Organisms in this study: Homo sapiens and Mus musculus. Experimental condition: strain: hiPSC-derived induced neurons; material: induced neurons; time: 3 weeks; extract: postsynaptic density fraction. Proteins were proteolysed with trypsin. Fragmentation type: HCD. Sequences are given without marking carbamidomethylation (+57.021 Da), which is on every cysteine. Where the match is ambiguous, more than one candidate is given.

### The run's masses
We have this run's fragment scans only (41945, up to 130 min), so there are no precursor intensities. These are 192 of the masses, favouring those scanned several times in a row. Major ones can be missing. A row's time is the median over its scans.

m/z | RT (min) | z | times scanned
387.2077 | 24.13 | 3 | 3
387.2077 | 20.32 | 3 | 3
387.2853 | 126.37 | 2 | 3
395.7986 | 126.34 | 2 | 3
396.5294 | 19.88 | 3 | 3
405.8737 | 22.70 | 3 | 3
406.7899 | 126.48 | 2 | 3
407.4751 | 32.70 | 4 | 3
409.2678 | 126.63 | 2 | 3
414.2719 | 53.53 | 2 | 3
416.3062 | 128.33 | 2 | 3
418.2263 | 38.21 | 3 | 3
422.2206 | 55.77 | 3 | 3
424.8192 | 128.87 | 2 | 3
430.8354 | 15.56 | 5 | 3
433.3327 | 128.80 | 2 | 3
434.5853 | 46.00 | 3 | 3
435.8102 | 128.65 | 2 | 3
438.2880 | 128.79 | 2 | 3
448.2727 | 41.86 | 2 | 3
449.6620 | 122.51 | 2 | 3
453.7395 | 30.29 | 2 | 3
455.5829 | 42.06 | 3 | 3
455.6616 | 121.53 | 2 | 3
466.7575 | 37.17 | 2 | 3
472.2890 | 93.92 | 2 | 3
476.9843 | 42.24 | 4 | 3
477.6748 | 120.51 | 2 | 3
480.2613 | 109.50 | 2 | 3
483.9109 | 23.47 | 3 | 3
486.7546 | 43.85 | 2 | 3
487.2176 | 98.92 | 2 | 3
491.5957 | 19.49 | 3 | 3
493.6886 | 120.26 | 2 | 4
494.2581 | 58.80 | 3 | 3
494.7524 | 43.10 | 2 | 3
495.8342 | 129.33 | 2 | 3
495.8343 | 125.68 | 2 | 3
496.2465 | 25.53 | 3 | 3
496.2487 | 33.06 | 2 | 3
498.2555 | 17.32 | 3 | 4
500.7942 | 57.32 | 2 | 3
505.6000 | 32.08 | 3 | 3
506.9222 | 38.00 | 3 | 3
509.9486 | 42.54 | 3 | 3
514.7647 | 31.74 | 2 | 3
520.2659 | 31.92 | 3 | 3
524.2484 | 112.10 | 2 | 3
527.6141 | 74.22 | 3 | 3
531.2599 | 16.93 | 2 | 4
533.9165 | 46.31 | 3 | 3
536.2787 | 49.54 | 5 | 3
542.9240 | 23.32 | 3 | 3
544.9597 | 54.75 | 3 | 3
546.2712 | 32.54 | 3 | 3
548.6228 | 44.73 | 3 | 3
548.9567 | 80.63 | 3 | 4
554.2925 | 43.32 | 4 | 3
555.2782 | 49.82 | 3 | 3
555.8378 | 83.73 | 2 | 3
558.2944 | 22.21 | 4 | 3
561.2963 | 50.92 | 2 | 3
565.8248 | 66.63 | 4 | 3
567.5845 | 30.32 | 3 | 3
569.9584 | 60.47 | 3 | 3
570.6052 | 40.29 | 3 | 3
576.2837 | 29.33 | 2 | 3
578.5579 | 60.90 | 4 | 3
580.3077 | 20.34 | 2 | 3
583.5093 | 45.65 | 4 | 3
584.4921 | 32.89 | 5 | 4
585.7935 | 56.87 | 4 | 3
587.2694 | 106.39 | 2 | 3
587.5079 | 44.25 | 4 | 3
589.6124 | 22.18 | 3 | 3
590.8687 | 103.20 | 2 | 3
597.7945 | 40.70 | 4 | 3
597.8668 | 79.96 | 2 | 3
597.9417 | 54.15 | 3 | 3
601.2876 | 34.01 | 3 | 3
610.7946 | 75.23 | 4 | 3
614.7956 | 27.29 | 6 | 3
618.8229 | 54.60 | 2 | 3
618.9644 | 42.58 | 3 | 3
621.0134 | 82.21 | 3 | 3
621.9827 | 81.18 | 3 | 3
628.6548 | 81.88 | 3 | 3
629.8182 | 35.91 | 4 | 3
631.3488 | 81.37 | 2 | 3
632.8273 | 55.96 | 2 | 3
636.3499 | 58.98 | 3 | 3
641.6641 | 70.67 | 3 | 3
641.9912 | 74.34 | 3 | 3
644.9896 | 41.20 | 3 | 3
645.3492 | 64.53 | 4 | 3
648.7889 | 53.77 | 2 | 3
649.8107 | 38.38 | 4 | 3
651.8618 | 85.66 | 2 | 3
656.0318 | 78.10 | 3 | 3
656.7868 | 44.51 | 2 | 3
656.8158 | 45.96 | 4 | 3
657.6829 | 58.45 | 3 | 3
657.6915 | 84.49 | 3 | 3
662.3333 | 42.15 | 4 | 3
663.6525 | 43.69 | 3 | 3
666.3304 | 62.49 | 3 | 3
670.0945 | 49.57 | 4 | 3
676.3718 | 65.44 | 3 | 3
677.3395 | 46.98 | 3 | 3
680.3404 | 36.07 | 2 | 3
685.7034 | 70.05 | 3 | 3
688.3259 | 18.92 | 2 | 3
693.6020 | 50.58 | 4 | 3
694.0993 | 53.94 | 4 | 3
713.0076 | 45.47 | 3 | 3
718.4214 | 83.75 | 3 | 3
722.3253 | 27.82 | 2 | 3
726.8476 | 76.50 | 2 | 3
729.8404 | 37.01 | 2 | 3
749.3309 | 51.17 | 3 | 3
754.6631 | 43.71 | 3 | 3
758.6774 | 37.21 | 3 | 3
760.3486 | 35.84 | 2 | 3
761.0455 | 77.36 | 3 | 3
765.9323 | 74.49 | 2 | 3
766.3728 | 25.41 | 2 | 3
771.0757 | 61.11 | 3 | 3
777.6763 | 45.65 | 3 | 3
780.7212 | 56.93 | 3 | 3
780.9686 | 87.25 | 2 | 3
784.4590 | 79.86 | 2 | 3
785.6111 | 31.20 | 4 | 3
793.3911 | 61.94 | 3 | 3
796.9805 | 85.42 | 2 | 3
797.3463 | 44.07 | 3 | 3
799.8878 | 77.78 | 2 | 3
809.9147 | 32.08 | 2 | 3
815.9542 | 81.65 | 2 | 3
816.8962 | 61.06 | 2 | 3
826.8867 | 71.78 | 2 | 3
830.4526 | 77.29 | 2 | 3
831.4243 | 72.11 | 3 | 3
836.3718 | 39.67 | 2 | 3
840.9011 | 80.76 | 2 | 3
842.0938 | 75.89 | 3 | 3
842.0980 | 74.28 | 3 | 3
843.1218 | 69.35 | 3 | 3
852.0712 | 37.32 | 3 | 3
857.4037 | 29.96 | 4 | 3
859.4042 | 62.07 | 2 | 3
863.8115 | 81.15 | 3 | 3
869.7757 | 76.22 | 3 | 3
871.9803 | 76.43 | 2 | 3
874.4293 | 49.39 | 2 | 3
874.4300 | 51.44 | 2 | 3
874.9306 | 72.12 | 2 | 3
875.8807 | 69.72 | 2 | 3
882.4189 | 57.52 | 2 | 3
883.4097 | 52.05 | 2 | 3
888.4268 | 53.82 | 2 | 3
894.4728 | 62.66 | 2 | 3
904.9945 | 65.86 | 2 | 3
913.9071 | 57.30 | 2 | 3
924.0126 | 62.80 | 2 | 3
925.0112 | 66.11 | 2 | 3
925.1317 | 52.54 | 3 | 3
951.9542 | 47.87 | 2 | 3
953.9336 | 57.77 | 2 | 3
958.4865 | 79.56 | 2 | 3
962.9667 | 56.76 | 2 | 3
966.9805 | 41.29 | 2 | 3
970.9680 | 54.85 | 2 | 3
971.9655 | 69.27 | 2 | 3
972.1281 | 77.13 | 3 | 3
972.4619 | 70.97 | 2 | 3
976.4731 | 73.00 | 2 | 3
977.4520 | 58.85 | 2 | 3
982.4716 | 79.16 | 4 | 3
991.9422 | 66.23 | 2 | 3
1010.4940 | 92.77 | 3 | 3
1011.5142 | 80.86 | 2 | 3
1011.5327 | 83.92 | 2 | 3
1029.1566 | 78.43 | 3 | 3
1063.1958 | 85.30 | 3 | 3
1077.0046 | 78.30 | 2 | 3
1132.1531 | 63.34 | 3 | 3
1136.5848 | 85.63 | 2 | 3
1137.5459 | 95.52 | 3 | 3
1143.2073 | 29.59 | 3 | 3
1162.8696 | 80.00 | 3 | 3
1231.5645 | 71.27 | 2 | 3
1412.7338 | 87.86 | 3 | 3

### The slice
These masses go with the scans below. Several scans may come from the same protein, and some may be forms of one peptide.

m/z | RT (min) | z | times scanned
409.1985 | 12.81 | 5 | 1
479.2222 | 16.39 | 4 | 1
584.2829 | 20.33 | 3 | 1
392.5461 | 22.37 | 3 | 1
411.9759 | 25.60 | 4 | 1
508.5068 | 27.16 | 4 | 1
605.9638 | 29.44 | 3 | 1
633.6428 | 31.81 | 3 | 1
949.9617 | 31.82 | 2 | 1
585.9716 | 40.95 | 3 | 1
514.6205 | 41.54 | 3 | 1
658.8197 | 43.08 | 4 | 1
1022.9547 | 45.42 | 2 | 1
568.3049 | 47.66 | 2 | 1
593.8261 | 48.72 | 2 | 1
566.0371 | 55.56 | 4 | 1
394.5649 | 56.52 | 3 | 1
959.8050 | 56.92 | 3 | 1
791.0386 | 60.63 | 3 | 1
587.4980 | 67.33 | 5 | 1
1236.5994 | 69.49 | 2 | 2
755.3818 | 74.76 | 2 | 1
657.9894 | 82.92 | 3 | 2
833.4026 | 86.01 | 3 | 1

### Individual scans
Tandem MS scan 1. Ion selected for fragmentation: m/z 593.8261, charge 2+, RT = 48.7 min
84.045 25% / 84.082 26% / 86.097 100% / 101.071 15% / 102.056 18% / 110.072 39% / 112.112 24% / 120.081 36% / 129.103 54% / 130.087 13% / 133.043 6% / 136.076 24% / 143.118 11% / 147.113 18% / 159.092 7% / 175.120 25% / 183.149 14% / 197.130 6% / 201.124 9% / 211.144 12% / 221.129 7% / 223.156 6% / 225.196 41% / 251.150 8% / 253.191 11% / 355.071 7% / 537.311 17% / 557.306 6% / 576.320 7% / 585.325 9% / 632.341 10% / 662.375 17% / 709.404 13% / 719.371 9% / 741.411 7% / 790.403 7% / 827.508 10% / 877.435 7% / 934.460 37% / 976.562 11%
Ions assigned: y1 +R at 175.120; y6 at 632.341; y7 +S at 719.371; y8 +A at 790.403; y9 +S at 877.435; y10 +G at 934.460; b2 +[+26.0157]-LL at 253.191; b6-H2O at 537.311; a1 at 112.112; a2 at 225.196; immonium L/I at 86.097
Hits:
* [+26.0157]-LLGSASPSSSVR (confidence 80%)
Source protein: Peripherin (PRPH, P41219), if the peptide is right

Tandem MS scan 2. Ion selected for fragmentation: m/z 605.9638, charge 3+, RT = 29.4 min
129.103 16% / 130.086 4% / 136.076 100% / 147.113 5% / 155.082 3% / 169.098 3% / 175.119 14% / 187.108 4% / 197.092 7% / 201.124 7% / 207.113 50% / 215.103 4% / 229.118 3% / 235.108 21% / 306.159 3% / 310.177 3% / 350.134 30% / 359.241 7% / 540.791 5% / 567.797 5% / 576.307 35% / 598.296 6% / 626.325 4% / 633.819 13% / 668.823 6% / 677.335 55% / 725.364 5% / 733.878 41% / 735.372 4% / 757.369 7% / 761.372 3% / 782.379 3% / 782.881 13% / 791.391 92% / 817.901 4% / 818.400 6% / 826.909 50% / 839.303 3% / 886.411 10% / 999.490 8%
Ions assigned: y1 +R at 175.119; y3 +AL at 359.241; y9++ at 540.791; y10++ +A at 576.307; y11++ +D at 633.819; y12++ +S at 677.335; y13++ +L at 733.878; y14++ +D at 791.391; y15++ +A at 826.909; b2 +YA at 235.108; b3 +D at 350.134; y10-NH3++ at 567.797; y12-NH3++ at 668.823; y13-NH3++ at 725.364; y14-H2O++ at 782.379; y14-NH3++ at 782.881; y15-H2O++ at 817.901; y15-NH3++ at 818.400; a2 at 207.113; internal LS at 201.124; internal DL at 229.118; immonium Y at 136.076
Hits:
* YADLSDAANRNHEALR (confidence 99%)
Source protein: Peripherin (PRPH, P41219)

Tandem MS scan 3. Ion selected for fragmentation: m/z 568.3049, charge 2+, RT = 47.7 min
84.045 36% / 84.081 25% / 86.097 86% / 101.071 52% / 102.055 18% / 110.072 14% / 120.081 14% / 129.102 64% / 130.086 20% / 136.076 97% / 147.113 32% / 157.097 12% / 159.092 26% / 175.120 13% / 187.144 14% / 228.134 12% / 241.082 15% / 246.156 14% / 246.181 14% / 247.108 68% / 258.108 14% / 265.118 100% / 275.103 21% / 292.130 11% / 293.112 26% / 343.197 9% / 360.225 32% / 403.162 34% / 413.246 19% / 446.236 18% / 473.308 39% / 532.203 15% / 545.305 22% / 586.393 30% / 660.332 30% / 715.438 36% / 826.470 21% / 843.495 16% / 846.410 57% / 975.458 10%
Ions assigned: y1 +K at 147.113; y2 +V at 246.181; y3 +N at 360.225; y4 +L at 473.308; y5 +L at 586.393; y6 +E at 715.438; y7 +Q at 843.495; b2 +EY at 293.112; y1-H2O at 129.102; y1-NH3 at 130.086; y3-NH3 at 343.197; y7-NH3 at 826.470; y7-H2O++ at 413.246; b2-H2O at 275.103; b3-H2O at 403.162; b4-H2O at 532.203; a1 at 102.055; a2 at 265.118; internal LN at 228.134; internal QE at 258.108; internal YQ at 292.130; immonium E-H2O at 84.045; immonium K-NH3 at 84.081; immonium L/I at 86.097; immonium Q at 101.071; immonium Y at 136.076
Hits:
* EYQELLNVK (confidence 99%)
Source protein: Peripherin (PRPH, P41219)

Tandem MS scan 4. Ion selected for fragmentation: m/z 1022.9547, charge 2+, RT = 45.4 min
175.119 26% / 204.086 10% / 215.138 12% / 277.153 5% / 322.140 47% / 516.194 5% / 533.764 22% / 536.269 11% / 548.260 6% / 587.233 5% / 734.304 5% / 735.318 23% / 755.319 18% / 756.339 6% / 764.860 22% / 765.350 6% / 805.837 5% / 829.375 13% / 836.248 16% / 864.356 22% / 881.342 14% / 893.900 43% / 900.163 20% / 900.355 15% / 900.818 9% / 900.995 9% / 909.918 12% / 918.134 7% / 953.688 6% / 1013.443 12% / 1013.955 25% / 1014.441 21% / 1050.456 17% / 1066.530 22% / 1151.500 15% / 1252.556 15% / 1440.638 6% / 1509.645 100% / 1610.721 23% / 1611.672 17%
Ions assigned: y1 +R at 175.119; y4 +VCN at 548.260; y7 +SND at 864.356; y9 +SV at 1050.456; y10 +T at 1151.500; y11 +T at 1252.556; y13 +PC at 1509.645; y13++ at 755.319; y14 +T at 1610.721; y14++ at 805.837; b3 +SAY at 322.140; b5 +IT at 536.269; parent-H2O++ at 1013.955; parent-NH3++ at 1014.441; internal IT at 215.138; internal YI at 277.153
Hits:
* SAYITPCTTSVSNDVCNR (confidence 99%)
Source protein: GDNF family receptor alpha-1 (GFRA1, P56159)

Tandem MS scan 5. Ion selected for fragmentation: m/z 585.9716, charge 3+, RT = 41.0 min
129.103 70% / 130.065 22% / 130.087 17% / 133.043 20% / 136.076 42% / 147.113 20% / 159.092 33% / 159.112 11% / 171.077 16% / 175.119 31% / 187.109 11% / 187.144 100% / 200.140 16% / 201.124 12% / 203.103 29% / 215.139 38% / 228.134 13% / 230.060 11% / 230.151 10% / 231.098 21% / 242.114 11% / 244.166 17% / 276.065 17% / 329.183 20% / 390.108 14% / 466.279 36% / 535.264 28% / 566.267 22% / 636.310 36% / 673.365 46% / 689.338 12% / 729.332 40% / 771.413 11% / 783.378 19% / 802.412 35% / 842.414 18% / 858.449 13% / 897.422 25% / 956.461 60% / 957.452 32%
Ions assigned: y1 +R at 175.119; y6 at 673.365; y7 +E at 802.412; b2++ +KK at 129.103; immonium W at 159.092
Hits:
* KKNPGGWWEGELQAR (confidence 90%)
Source protein: Intersectin-1 (ITSN1, Q15811)
Probably mixed in: TINLYYNNR, charge 2, m/z 585.80; its peaks: b2 at 215.139; b3 at 329.183; y4 at 566.267; y5 at 729.332; y6 at 842.414; y7 at 956.461

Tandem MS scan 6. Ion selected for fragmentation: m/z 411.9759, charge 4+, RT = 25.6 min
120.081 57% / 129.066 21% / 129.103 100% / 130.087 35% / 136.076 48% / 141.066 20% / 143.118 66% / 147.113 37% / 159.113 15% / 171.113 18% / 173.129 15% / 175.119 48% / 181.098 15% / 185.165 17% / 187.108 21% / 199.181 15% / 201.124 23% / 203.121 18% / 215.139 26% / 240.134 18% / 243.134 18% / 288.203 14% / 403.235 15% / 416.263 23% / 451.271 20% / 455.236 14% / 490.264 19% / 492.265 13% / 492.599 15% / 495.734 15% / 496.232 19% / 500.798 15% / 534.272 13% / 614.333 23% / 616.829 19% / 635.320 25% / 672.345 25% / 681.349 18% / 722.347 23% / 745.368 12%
Ions assigned: y1 +K at 147.113; y5 at 490.264; y11++ at 616.829; y12++ +E at 681.349; y13+++ +L at 492.265; b2 +AV at 171.113; y1-H2O at 129.103; y1-NH3 at 130.087; y2-NH3 at 187.108; y12-H2O++ at 672.345; a2 at 143.118; y13+++ isotope at 492.599
Hits:
* AVLEEKEKDLANTGK (confidence 90%)
Source protein: Kinectin (KTN1, Q86UP2)

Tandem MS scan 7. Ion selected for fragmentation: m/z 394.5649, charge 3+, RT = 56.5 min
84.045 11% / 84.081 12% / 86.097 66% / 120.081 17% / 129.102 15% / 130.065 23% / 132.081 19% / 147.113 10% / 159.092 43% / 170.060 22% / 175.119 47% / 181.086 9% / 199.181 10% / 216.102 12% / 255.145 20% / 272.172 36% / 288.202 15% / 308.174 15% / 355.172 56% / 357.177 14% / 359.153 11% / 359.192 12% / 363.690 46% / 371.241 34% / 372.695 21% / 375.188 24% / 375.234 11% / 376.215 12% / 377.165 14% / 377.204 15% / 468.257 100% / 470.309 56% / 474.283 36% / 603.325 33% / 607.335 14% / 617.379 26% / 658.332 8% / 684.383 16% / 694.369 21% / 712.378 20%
Ions assigned: y1 +R at 175.119; y2 +P at 272.172; y3 +V at 371.241; y4 +V at 470.309; y5 +F at 617.379; b3 +[+26.0157]-RGD at 355.172; b4 +L at 468.257; b6 +PF at 712.378; y2-NH3 at 255.145; b6-H2O at 694.369; a6 at 684.383; immonium L/I at 86.097; immonium F at 120.081
Hits:
* [+26.0157]-RGDLPFVVPR (confidence 80%)
Source protein: Myosin-9 (MYH9, P35579), if the peptide is right

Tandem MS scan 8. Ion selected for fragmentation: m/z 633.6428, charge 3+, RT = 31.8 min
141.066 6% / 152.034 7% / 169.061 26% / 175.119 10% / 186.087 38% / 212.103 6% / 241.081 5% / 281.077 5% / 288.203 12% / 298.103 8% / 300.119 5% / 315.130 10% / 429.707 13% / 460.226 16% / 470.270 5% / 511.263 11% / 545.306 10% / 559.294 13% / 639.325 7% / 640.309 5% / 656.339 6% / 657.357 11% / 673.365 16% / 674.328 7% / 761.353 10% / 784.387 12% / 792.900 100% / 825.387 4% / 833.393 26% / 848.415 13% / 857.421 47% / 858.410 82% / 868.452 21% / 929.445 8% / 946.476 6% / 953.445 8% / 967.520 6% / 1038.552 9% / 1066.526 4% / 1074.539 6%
Ions assigned: y1 +R at 175.119; y2 +L at 288.203; y4 +QE at 545.306; y5 +Q at 673.365; y6 +C at 833.393; y7 +L at 946.476; y8 +Q at 1074.539; y13++ at 792.900; y14++ +E at 857.421; b2 +GQ at 186.087; b3 +E at 315.130; b6 +PAR at 639.325; b8 +AD at 825.387; b9 +Q at 953.445; b10 +L at 1066.526; y5-NH3 at 656.339; y7-NH3 at 929.445; y13-NH3++ at 784.387; y14-H2O++ at 848.415; b2-NH3 at 169.061; b3-NH3 at 298.103; internal PARAD at 511.263
Hits:
* GQEPARADQLCQQELR (confidence 99%)
Source protein: Peripherin (PRPH, P41219)
Probably mixed in: IKTDGAAPNVAPSDVGGGGGR, charge 3, m/z 632.66; its peaks: y6 at 460.226; y7 at 559.294; b7 at 657.357; y9 at 761.353; y10 at 858.410; b9 at 868.452; b10 at 967.520; b11 at 1038.552

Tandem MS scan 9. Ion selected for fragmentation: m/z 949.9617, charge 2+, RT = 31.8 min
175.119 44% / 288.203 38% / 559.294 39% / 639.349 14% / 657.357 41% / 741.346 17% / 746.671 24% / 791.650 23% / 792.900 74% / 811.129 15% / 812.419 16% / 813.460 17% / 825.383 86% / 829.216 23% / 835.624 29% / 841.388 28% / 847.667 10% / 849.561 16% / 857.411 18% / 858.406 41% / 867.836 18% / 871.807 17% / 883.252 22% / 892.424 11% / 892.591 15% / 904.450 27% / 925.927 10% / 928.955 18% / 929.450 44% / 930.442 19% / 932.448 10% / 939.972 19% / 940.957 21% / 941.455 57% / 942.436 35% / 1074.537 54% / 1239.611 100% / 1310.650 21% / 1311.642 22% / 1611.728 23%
The same neutral mass as scan 8, at another charge and at about the same time. Shared peaks include scan 8's b8, y1, y2, y8 and y13++.
Ions assigned: y1 +R at 175.119; y2 +L at 288.203; y8 at 1074.537; y13++ at 792.900; b8 at 825.383; b14 at 1611.728; y7-NH3 at 929.450; parent-H2O++ at 940.957; parent-NH3++ at 941.455
Hits:
* GQEPARADQLCQQELR (confidence 90%)
Source protein: Peripherin (PRPH, P41219)
Probably mixed in: IKTDGAAPNVAPSDVGGGGGR, charge 2, m/z 948.49; its peaks: y7 at 559.294; b7 at 657.357; y10 at 858.406; y14 at 1239.611; y15 at 1310.650

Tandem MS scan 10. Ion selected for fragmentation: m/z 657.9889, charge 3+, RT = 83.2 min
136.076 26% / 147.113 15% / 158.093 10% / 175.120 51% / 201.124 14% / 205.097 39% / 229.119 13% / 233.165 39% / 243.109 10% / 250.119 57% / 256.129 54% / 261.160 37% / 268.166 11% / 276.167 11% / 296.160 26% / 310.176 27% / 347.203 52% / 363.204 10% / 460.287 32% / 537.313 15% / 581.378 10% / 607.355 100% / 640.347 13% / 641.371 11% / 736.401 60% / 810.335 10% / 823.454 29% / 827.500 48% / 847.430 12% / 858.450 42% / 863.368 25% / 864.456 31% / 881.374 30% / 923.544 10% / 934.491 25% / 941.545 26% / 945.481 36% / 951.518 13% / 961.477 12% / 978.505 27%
Ions assigned: y1 +R at 175.120; y2 +T at 276.167; y3 +A at 347.203; y4 +L at 460.287; y5 +F at 607.355; y6 +E at 736.401; y7 +Q at 864.456; y8 +N at 978.505; b2 +LD at 229.119; b7 at 810.335; b8 +A at 881.374; y1-NH3 at 158.093; y7-NH3 at 847.430; y8-NH3 at 961.477; b8-H2O at 863.368; a2 at 201.124; internal FL-CO at 233.165; internal NQ at 243.109; internal FL at 261.160
Hits:
* LDFSM[+15.9949]AEALNQEFLATR (confidence 99%)
Source protein: Peripherin (PRPH, P41219)

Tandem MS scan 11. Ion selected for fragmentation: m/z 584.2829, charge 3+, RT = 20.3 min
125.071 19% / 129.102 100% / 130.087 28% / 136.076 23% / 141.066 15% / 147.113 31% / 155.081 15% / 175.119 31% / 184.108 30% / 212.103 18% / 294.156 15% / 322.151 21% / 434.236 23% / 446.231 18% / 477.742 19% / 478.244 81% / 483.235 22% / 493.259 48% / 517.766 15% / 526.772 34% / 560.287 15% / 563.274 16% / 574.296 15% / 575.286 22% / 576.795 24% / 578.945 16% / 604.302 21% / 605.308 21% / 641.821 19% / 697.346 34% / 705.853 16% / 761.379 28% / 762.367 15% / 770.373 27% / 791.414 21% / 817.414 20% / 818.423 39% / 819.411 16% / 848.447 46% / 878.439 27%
Ions assigned: y1 +R at 175.119; y4 +AST at 434.236; y10++ at 560.287; y11++ +Y at 641.821; y12++ +Q at 705.853; y13++ +E at 770.373; b1 +[+26.0157]-N at 141.066; b2 +A at 212.103; a2 at 184.108; immonium Y at 136.076
Hits:
* [+26.0157]-NAEQYKDQADKASTR (confidence 65%)
Source protein: Myosin-9 (MYH9, P35579), if the peptide is right

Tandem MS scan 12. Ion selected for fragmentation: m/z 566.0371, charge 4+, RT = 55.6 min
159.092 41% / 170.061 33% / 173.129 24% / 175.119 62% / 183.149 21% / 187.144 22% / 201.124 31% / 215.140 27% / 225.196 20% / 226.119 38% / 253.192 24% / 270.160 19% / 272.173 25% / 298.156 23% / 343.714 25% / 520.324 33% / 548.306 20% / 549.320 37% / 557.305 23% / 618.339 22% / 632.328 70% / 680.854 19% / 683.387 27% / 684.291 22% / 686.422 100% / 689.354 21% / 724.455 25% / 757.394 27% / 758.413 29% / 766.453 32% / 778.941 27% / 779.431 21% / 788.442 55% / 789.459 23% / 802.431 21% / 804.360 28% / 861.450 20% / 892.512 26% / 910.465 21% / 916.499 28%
Ions assigned: y1 +R at 175.119; y2 +P at 272.173; y4 +W[+31.9898]K at 618.339; y6 +GI at 788.442; y7 +Q at 916.499; y10++ +PSY at 632.328; y11++ +N at 689.354; b2-NH3 at 298.156; immonium W at 159.092
Hits:
* WKPPM[+15.9949]IDNPSYQGIW[+31.9898]KPR (confidence 40%)
Source protein: Calnexin (CANX, P27824), if the peptide is right

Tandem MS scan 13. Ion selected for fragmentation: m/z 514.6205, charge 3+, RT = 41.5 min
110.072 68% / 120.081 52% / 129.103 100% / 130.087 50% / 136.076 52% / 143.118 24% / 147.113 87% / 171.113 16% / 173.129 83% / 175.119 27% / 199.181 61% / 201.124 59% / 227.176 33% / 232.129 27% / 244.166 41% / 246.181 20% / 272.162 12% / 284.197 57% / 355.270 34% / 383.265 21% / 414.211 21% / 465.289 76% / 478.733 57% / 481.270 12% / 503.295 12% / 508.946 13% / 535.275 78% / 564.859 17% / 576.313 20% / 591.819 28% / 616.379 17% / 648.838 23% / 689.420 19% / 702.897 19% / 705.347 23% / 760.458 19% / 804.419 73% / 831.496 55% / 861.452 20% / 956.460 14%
Ions assigned: y1 +K at 147.113; y2 +V at 246.181; y11++ at 702.897; b6++ at 414.211; b7 +E at 956.460; b7++ at 478.733; b8++ +L at 535.275; b9++ +L at 591.819; b10++ +N at 648.838; y1-H2O at 129.103; y1-NH3 at 130.087; parent-NH3+++ at 508.946; immonium H at 110.072; immonium Y at 136.076
Hits:
* HLREYQELLNVK (confidence 99%)
Source protein: Peripherin (PRPH, P41219)

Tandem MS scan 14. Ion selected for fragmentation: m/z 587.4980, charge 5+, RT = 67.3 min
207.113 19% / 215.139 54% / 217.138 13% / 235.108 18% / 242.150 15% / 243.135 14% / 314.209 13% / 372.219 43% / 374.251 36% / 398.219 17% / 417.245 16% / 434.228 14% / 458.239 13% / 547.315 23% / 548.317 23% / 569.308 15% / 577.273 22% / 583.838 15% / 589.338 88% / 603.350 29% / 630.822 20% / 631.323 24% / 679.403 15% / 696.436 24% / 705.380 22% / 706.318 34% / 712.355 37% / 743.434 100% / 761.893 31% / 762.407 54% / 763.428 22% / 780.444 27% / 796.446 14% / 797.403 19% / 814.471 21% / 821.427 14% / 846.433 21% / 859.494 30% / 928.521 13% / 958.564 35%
Ions assigned: y6 at 796.446; y9++ +SVL at 548.317; y10++ +A at 583.838; y12++ +NE at 705.380; b2 +FS at 235.108; b12++ at 706.318; a2 at 207.113
Hits:
* FSKVEDMAELTCLNEASVLHNLKER (confidence 90%)
Source protein: Myosin-9 (MYH9, P35579)
Probably mixed in: IHFPLATYAPVISAEK, charge 3, m/z 586.33; its peaks: b3 at 398.219; y4 at 434.228; y7 at 743.434; b7 at 780.444; y8 at 814.471

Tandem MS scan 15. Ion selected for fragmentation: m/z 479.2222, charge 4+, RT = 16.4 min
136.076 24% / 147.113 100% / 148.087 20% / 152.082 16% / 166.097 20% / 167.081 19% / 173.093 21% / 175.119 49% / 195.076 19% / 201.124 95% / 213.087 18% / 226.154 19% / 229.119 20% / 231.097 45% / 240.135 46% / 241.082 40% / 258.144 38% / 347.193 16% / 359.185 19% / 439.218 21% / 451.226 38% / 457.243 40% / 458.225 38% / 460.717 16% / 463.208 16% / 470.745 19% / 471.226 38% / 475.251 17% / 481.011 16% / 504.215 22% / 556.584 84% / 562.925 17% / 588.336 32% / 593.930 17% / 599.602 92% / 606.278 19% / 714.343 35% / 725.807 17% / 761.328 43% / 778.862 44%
Ions assigned: y1 +K at 147.113; y3 +AE at 347.193; y4 +Q at 475.251; y5 +L at 588.336; y11++ at 714.343; y12++ +E at 778.862; b2 +VE at 229.119; y2-H2O at 258.144; y4-H2O at 457.243; y4-NH3 at 458.225; a2 at 201.124
Hits:
* VEEEEERCQHLQAEK (confidence 99%)
Source protein: Myosin-9 (MYH9, P35579)

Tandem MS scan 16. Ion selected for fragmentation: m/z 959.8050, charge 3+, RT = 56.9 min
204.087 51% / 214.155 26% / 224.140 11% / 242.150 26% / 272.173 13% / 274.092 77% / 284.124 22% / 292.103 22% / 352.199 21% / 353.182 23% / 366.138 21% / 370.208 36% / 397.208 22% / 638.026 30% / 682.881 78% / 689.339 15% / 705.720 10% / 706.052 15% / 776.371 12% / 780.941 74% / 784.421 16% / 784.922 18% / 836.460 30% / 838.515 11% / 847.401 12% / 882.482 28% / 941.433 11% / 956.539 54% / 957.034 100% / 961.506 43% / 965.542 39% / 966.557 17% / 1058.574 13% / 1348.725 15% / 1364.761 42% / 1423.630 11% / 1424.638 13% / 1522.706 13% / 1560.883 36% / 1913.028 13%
Ions assigned: nothing assigned
Hits: no confident match

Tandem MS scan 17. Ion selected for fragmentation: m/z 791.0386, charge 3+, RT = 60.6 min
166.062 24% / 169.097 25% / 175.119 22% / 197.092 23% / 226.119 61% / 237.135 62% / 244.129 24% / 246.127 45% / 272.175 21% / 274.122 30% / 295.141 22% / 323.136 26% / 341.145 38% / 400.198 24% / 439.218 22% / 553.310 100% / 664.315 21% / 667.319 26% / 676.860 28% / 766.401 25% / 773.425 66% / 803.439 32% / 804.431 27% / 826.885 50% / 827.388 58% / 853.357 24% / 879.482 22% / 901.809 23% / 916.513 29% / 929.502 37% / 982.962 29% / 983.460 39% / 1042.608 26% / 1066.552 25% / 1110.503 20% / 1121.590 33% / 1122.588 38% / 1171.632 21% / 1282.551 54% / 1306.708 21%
Ions assigned: y1 +R at 175.119; y2 +P at 272.175; y5 +PSP at 553.310; y14++ at 826.885; y17++ +PSQ at 982.962; b3 +GSV at 244.129; b15++ at 853.357; b3-H2O at 226.119; internal PAGD at 341.145; y14++ isotope at 827.388; y17++ isotope at 983.460
Hits:
* GSVYPSQPAGDCWYHIPSPPR (confidence 90%)
Source protein: Tectonin beta-propeller repeat-containing protein 1 (TECPR1, Q7Z6L1)

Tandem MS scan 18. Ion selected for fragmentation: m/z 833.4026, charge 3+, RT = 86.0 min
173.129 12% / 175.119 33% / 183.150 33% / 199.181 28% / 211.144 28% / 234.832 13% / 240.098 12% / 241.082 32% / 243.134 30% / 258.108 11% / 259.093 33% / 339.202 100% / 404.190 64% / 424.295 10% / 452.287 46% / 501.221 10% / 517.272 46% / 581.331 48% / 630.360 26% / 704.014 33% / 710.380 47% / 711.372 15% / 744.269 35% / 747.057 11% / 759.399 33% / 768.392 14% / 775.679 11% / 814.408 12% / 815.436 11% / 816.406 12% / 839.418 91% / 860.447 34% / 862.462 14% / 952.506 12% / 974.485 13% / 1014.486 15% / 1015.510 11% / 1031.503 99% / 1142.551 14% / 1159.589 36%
Ions assigned: y1 +R at 175.119; y3 +ND at 404.190; y4 +I at 517.272; y5 +L at 630.360; y6 +E at 759.399; y7 +T at 860.447; y8 +N at 974.485; y9 +G at 1031.503; y10 +Q at 1159.589; b2 +[+26.0157]-IA at 211.144; b3 +Q at 339.202; b4 +L at 452.287; b5 +E at 581.331; b6 +E at 710.380; b7 +E at 839.418; b8 +L at 952.506; y9-NH3 at 1014.486; y10-NH3 at 1142.551; a2 at 183.150; a4 at 424.295; internal EQ-H2O at 240.098; internal EE-H2O at 241.082; internal LE at 243.134; internal EQ at 258.108; internal EE at 259.093; internal LEEE at 501.221
Hits:
* [+26.0157]-IAQLEEELEEEQGNTELINDR (confidence 90%)
Source protein: Myosin-9 (MYH9, P35579)

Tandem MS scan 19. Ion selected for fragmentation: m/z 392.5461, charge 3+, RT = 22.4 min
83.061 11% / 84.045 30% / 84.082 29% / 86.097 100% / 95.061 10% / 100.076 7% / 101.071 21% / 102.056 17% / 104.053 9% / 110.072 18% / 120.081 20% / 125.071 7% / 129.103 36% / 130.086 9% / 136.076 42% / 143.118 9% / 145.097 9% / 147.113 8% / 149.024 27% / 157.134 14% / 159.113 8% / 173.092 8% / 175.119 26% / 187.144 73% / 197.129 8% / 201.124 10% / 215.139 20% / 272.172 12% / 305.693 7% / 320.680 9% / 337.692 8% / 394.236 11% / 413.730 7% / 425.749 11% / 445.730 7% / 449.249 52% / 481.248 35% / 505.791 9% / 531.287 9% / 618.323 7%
Ions assigned: y1 +R at 175.119; y2 +P at 272.172; y5++ +VM[+15.9949]R at 337.692; y7++ +TD at 445.730; y8++ +A at 481.248; b2 +TL at 215.139; y5-CH4SO++ at 305.693; y7-CH4SO++ at 413.730; y8-CH4SO++ at 449.249; b2-H2O at 197.129; a2 at 187.144; immonium L/I at 86.097; immonium M at 104.053
Hits:
* TLATDVM[+15.9949]RPR (confidence 99%)
Source protein: H(+)/Cl(-) exchange transporter 4 (CLCN4, P51793)

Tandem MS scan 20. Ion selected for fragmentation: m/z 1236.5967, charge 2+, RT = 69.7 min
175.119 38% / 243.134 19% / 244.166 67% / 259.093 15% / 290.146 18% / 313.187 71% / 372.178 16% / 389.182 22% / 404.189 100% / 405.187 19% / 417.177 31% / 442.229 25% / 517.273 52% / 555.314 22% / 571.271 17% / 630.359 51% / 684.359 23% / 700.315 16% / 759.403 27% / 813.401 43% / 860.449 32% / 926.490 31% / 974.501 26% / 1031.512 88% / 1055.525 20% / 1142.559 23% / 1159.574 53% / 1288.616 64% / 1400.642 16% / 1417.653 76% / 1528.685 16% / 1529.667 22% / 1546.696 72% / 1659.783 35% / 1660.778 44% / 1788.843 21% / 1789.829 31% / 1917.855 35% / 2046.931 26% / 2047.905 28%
Against scan 18, the neutral mass is about 26.01 Da lighter. Recurring here: scan 18's y3, y4, y5, y6, y7, y8, y9 and y10. Shifted by that mass: scan 18's b3 to 313.187, b5 to 555.314, b6 to 684.359, b7 to 813.401, b8 to 926.490.
Ions assigned: y1 +R at 175.119; y2 +D at 290.146; y3 +N at 404.189; y4 +I at 517.273; y5 +L at 630.359; y6 +E at 759.403; y7 +T at 860.449; y8 +N at 974.501; y9 +G at 1031.512; y10 +Q at 1159.574; y11 +E at 1288.616; y12 +E at 1417.653; y13 +E at 1546.696; y14 +L at 1659.783; y15 +E at 1788.843; y16 +E at 1917.855; y17 +E at 2046.931; b3 +IAQ at 313.187; b5 +LE at 555.314; b6 +E at 684.359; b7 +E at 813.401; b8 +L at 926.490; b9 +E at 1055.525; y12-NH3 at 1400.642; y13-H2O at 1528.685; y13-NH3 at 1529.667; internal LE at 243.134; internal EE at 259.093; internal LEE at 372.178; internal AQLE at 442.229; y14 isotope at 1660.778
Hits:
* IAQLEEELEEEQGNTELINDR (confidence 99%)
Source protein: Myosin-9 (MYH9, P35579)

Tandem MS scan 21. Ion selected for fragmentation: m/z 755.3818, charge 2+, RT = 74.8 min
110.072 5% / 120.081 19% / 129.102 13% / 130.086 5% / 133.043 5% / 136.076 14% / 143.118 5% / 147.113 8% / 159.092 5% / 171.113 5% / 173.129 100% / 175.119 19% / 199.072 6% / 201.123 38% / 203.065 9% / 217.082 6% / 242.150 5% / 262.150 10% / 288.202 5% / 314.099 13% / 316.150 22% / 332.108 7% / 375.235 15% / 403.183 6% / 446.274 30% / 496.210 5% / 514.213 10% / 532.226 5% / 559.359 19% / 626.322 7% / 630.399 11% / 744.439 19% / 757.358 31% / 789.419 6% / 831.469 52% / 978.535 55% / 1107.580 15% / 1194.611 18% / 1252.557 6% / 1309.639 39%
Ions assigned: y1 +R at 175.119; y2 +I at 288.202; y3 +S at 375.235; y4 +A at 446.274; y5 +I at 559.359; y6 +A at 630.399; y7 +N at 744.439; y8 +S at 831.469; y9 +F at 978.535; y10 +E at 1107.580; y11 +S at 1194.611; y12 +D at 1309.639; b2 +SI at 201.123; b3 +D at 316.150; b4 +S at 403.183; b5 +E at 532.226; b5-H2O at 514.213; a2 at 173.129; internal SE-H2O at 199.072; internal DS at 203.065; internal SE at 217.082; internal DSE-H2O at 314.099; internal DSE at 332.108; immonium F at 120.081
Hits:
* SIDSEFSNAIASIR (confidence 99%)
Source protein: Delta and Notch-like epidermal growth factor-related receptor (DNER, Q8NFT8)

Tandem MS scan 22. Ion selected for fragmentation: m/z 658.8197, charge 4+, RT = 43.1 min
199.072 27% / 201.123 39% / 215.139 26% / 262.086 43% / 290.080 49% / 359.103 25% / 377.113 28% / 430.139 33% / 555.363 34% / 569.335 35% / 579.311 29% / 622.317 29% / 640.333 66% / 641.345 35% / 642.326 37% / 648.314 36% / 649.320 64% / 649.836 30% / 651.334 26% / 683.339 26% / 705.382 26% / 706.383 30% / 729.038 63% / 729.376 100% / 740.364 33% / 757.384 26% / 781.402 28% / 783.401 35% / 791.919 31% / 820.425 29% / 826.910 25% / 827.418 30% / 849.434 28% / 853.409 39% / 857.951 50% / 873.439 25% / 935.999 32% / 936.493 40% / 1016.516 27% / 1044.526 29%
Ions assigned: y6 at 706.383; y7 +N at 820.425; y14++ at 857.951; y16++ +GV at 935.999; y18++ +GC at 1044.526; y19+++ +P at 729.038; b2 +CE at 290.080; b3 +S at 377.113; y14-NH3++ at 849.434; b3-H2O at 359.103; b4-H2O at 430.139; a2 at 262.086; y19+++ isotope at 729.376; y16++ isotope at 936.493
Hits:
* CESAPGCGVWQRPVIDNPNYKGK (confidence 90%)
Source protein: Calnexin (CANX, P27824)

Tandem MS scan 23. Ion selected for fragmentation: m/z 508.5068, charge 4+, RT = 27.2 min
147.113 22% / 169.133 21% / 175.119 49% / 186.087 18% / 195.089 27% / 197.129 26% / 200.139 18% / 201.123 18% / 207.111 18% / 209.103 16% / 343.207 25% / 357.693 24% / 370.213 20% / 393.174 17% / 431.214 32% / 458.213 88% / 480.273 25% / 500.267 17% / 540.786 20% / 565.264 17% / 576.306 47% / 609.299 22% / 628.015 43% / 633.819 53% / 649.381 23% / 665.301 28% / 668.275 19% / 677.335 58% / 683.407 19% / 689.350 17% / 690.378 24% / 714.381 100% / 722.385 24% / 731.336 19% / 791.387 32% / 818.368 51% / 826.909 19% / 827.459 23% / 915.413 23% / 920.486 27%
Compared with scan 2, this peptide measures about 215.13 Da heavier. Shared peaks include that scan's y1, y9++, y10++, y11++, y12++, y14++ and y15++. Moved by the same mass: that scan's b3 to 565.264 (b5 here).
Ions assigned: y1 +R at 175.119; y9++ at 540.786; y10++ +A at 576.306; y11++ +D at 633.819; y12++ +S at 677.335; y14++ +DL at 791.387; y15++ +A at 826.909; b5 at 565.264
Hits:
* SKYADLSDAANRNHEALR (confidence 90%)
Source protein: Peripherin (PRPH, P41219)

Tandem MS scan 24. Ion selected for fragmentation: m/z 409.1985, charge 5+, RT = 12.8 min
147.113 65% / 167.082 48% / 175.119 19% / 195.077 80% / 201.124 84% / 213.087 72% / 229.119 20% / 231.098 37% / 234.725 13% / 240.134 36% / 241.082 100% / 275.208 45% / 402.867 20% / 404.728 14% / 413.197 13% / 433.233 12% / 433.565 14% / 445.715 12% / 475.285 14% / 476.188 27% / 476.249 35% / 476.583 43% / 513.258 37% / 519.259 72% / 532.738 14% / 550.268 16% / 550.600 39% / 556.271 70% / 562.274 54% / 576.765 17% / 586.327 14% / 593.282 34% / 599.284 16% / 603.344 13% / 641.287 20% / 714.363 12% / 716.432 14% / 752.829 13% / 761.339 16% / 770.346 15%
Against scan 15, this peptide measures about 128.10 Da heavier. The peaks in common include scan 15's b2 and y1. Shifted by that mass: that scan's y3 to 475.285 (y4 here), y4 to 603.344 (y5 here), y5 to 716.432 (y6 here).
Ions assigned: y1 +K at 147.113; y2 +K at 275.208; y4 +AE at 475.285; y5 +Q at 603.344; y6 +L at 716.432; y10+++ at 433.233; y11+++ +E at 476.249; y12+++ +E at 519.259; y13+++ +E at 562.274; b2 +VE at 229.119; y5-NH3 at 586.327; a2 at 201.124; y10+++ isotope at 433.565; y11+++ isotope at 476.583
Hits:
* VEEEEERCQHLQAEKK (confidence 99%)
Source protein: Myosin-9 (MYH9, P35579)

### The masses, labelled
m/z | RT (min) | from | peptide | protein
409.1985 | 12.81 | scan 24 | VEEEEERCQHLQAEKK | MYH9
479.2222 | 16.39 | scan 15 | VEEEEERCQHLQAEK | MYH9
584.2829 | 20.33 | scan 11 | [+26.0157]-NAEQYKDQADKASTR (uncertain) | MYH9, if the peptide is right
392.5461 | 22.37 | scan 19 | TLATDVM[+15.9949]RPR | CLCN4
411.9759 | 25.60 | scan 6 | AVLEEKEKDLANTGK | KTN1
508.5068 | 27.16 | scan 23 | SKYADLSDAANRNHEALR | PRPH
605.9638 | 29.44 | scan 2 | YADLSDAANRNHEALR | PRPH
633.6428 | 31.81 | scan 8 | GQEPARADQLCQQELR | PRPH
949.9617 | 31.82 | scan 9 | GQEPARADQLCQQELR | PRPH
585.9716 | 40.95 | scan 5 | KKNPGGWWEGELQAR | ITSN1
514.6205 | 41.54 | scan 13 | HLREYQELLNVK | PRPH
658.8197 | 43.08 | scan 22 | CESAPGCGVWQRPVIDNPNYKGK | CANX
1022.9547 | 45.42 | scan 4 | SAYITPCTTSVSNDVCNR | GFRA1
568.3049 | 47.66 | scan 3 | EYQELLNVK | PRPH
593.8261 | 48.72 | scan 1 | [+26.0157]-LLGSASPSSSVR (uncertain) | PRPH, if the peptide is right
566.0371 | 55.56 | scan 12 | WKPPM[+15.9949]IDNPSYQGIW[+31.9898]KPR (only a guess) | CANX, if the peptide is right
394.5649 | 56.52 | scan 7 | [+26.0157]-RGDLPFVVPR (uncertain) | MYH9, if the peptide is right
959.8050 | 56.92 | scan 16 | no label | -
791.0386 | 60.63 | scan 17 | GSVYPSQPAGDCWYHIPSPPR | TECPR1
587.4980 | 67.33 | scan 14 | FSKVEDMAELTCLNEASVLHNLKER | MYH9
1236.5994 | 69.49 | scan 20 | IAQLEEELEEEQGNTELINDR | MYH9
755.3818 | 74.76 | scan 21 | SIDSEFSNAIASIR | DNER
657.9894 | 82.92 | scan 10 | LDFSM[+15.9949]AEALNQEFLATR | PRPH
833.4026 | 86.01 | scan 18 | [+26.0157]-IAQLEEELEEEQGNTELINDR | MYH9

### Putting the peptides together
- Scans 2, 3, 8, 9, 10, 13 and 23: 6 peptides of Peripherin (PRPH, P41219). These scans cover residues 78-94, 134-149, 289-306 and 375-386 of its 470 residues. Scan 1 may belong here too.
- Scans 14, 15, 18, 20 and 24: 4 peptides of Myosin-9 (MYH9, P35579). These scans cover residues 80-104, 924-939 and 1731-1751 of its 1960 residues. Scans 7 and 11 may belong here too.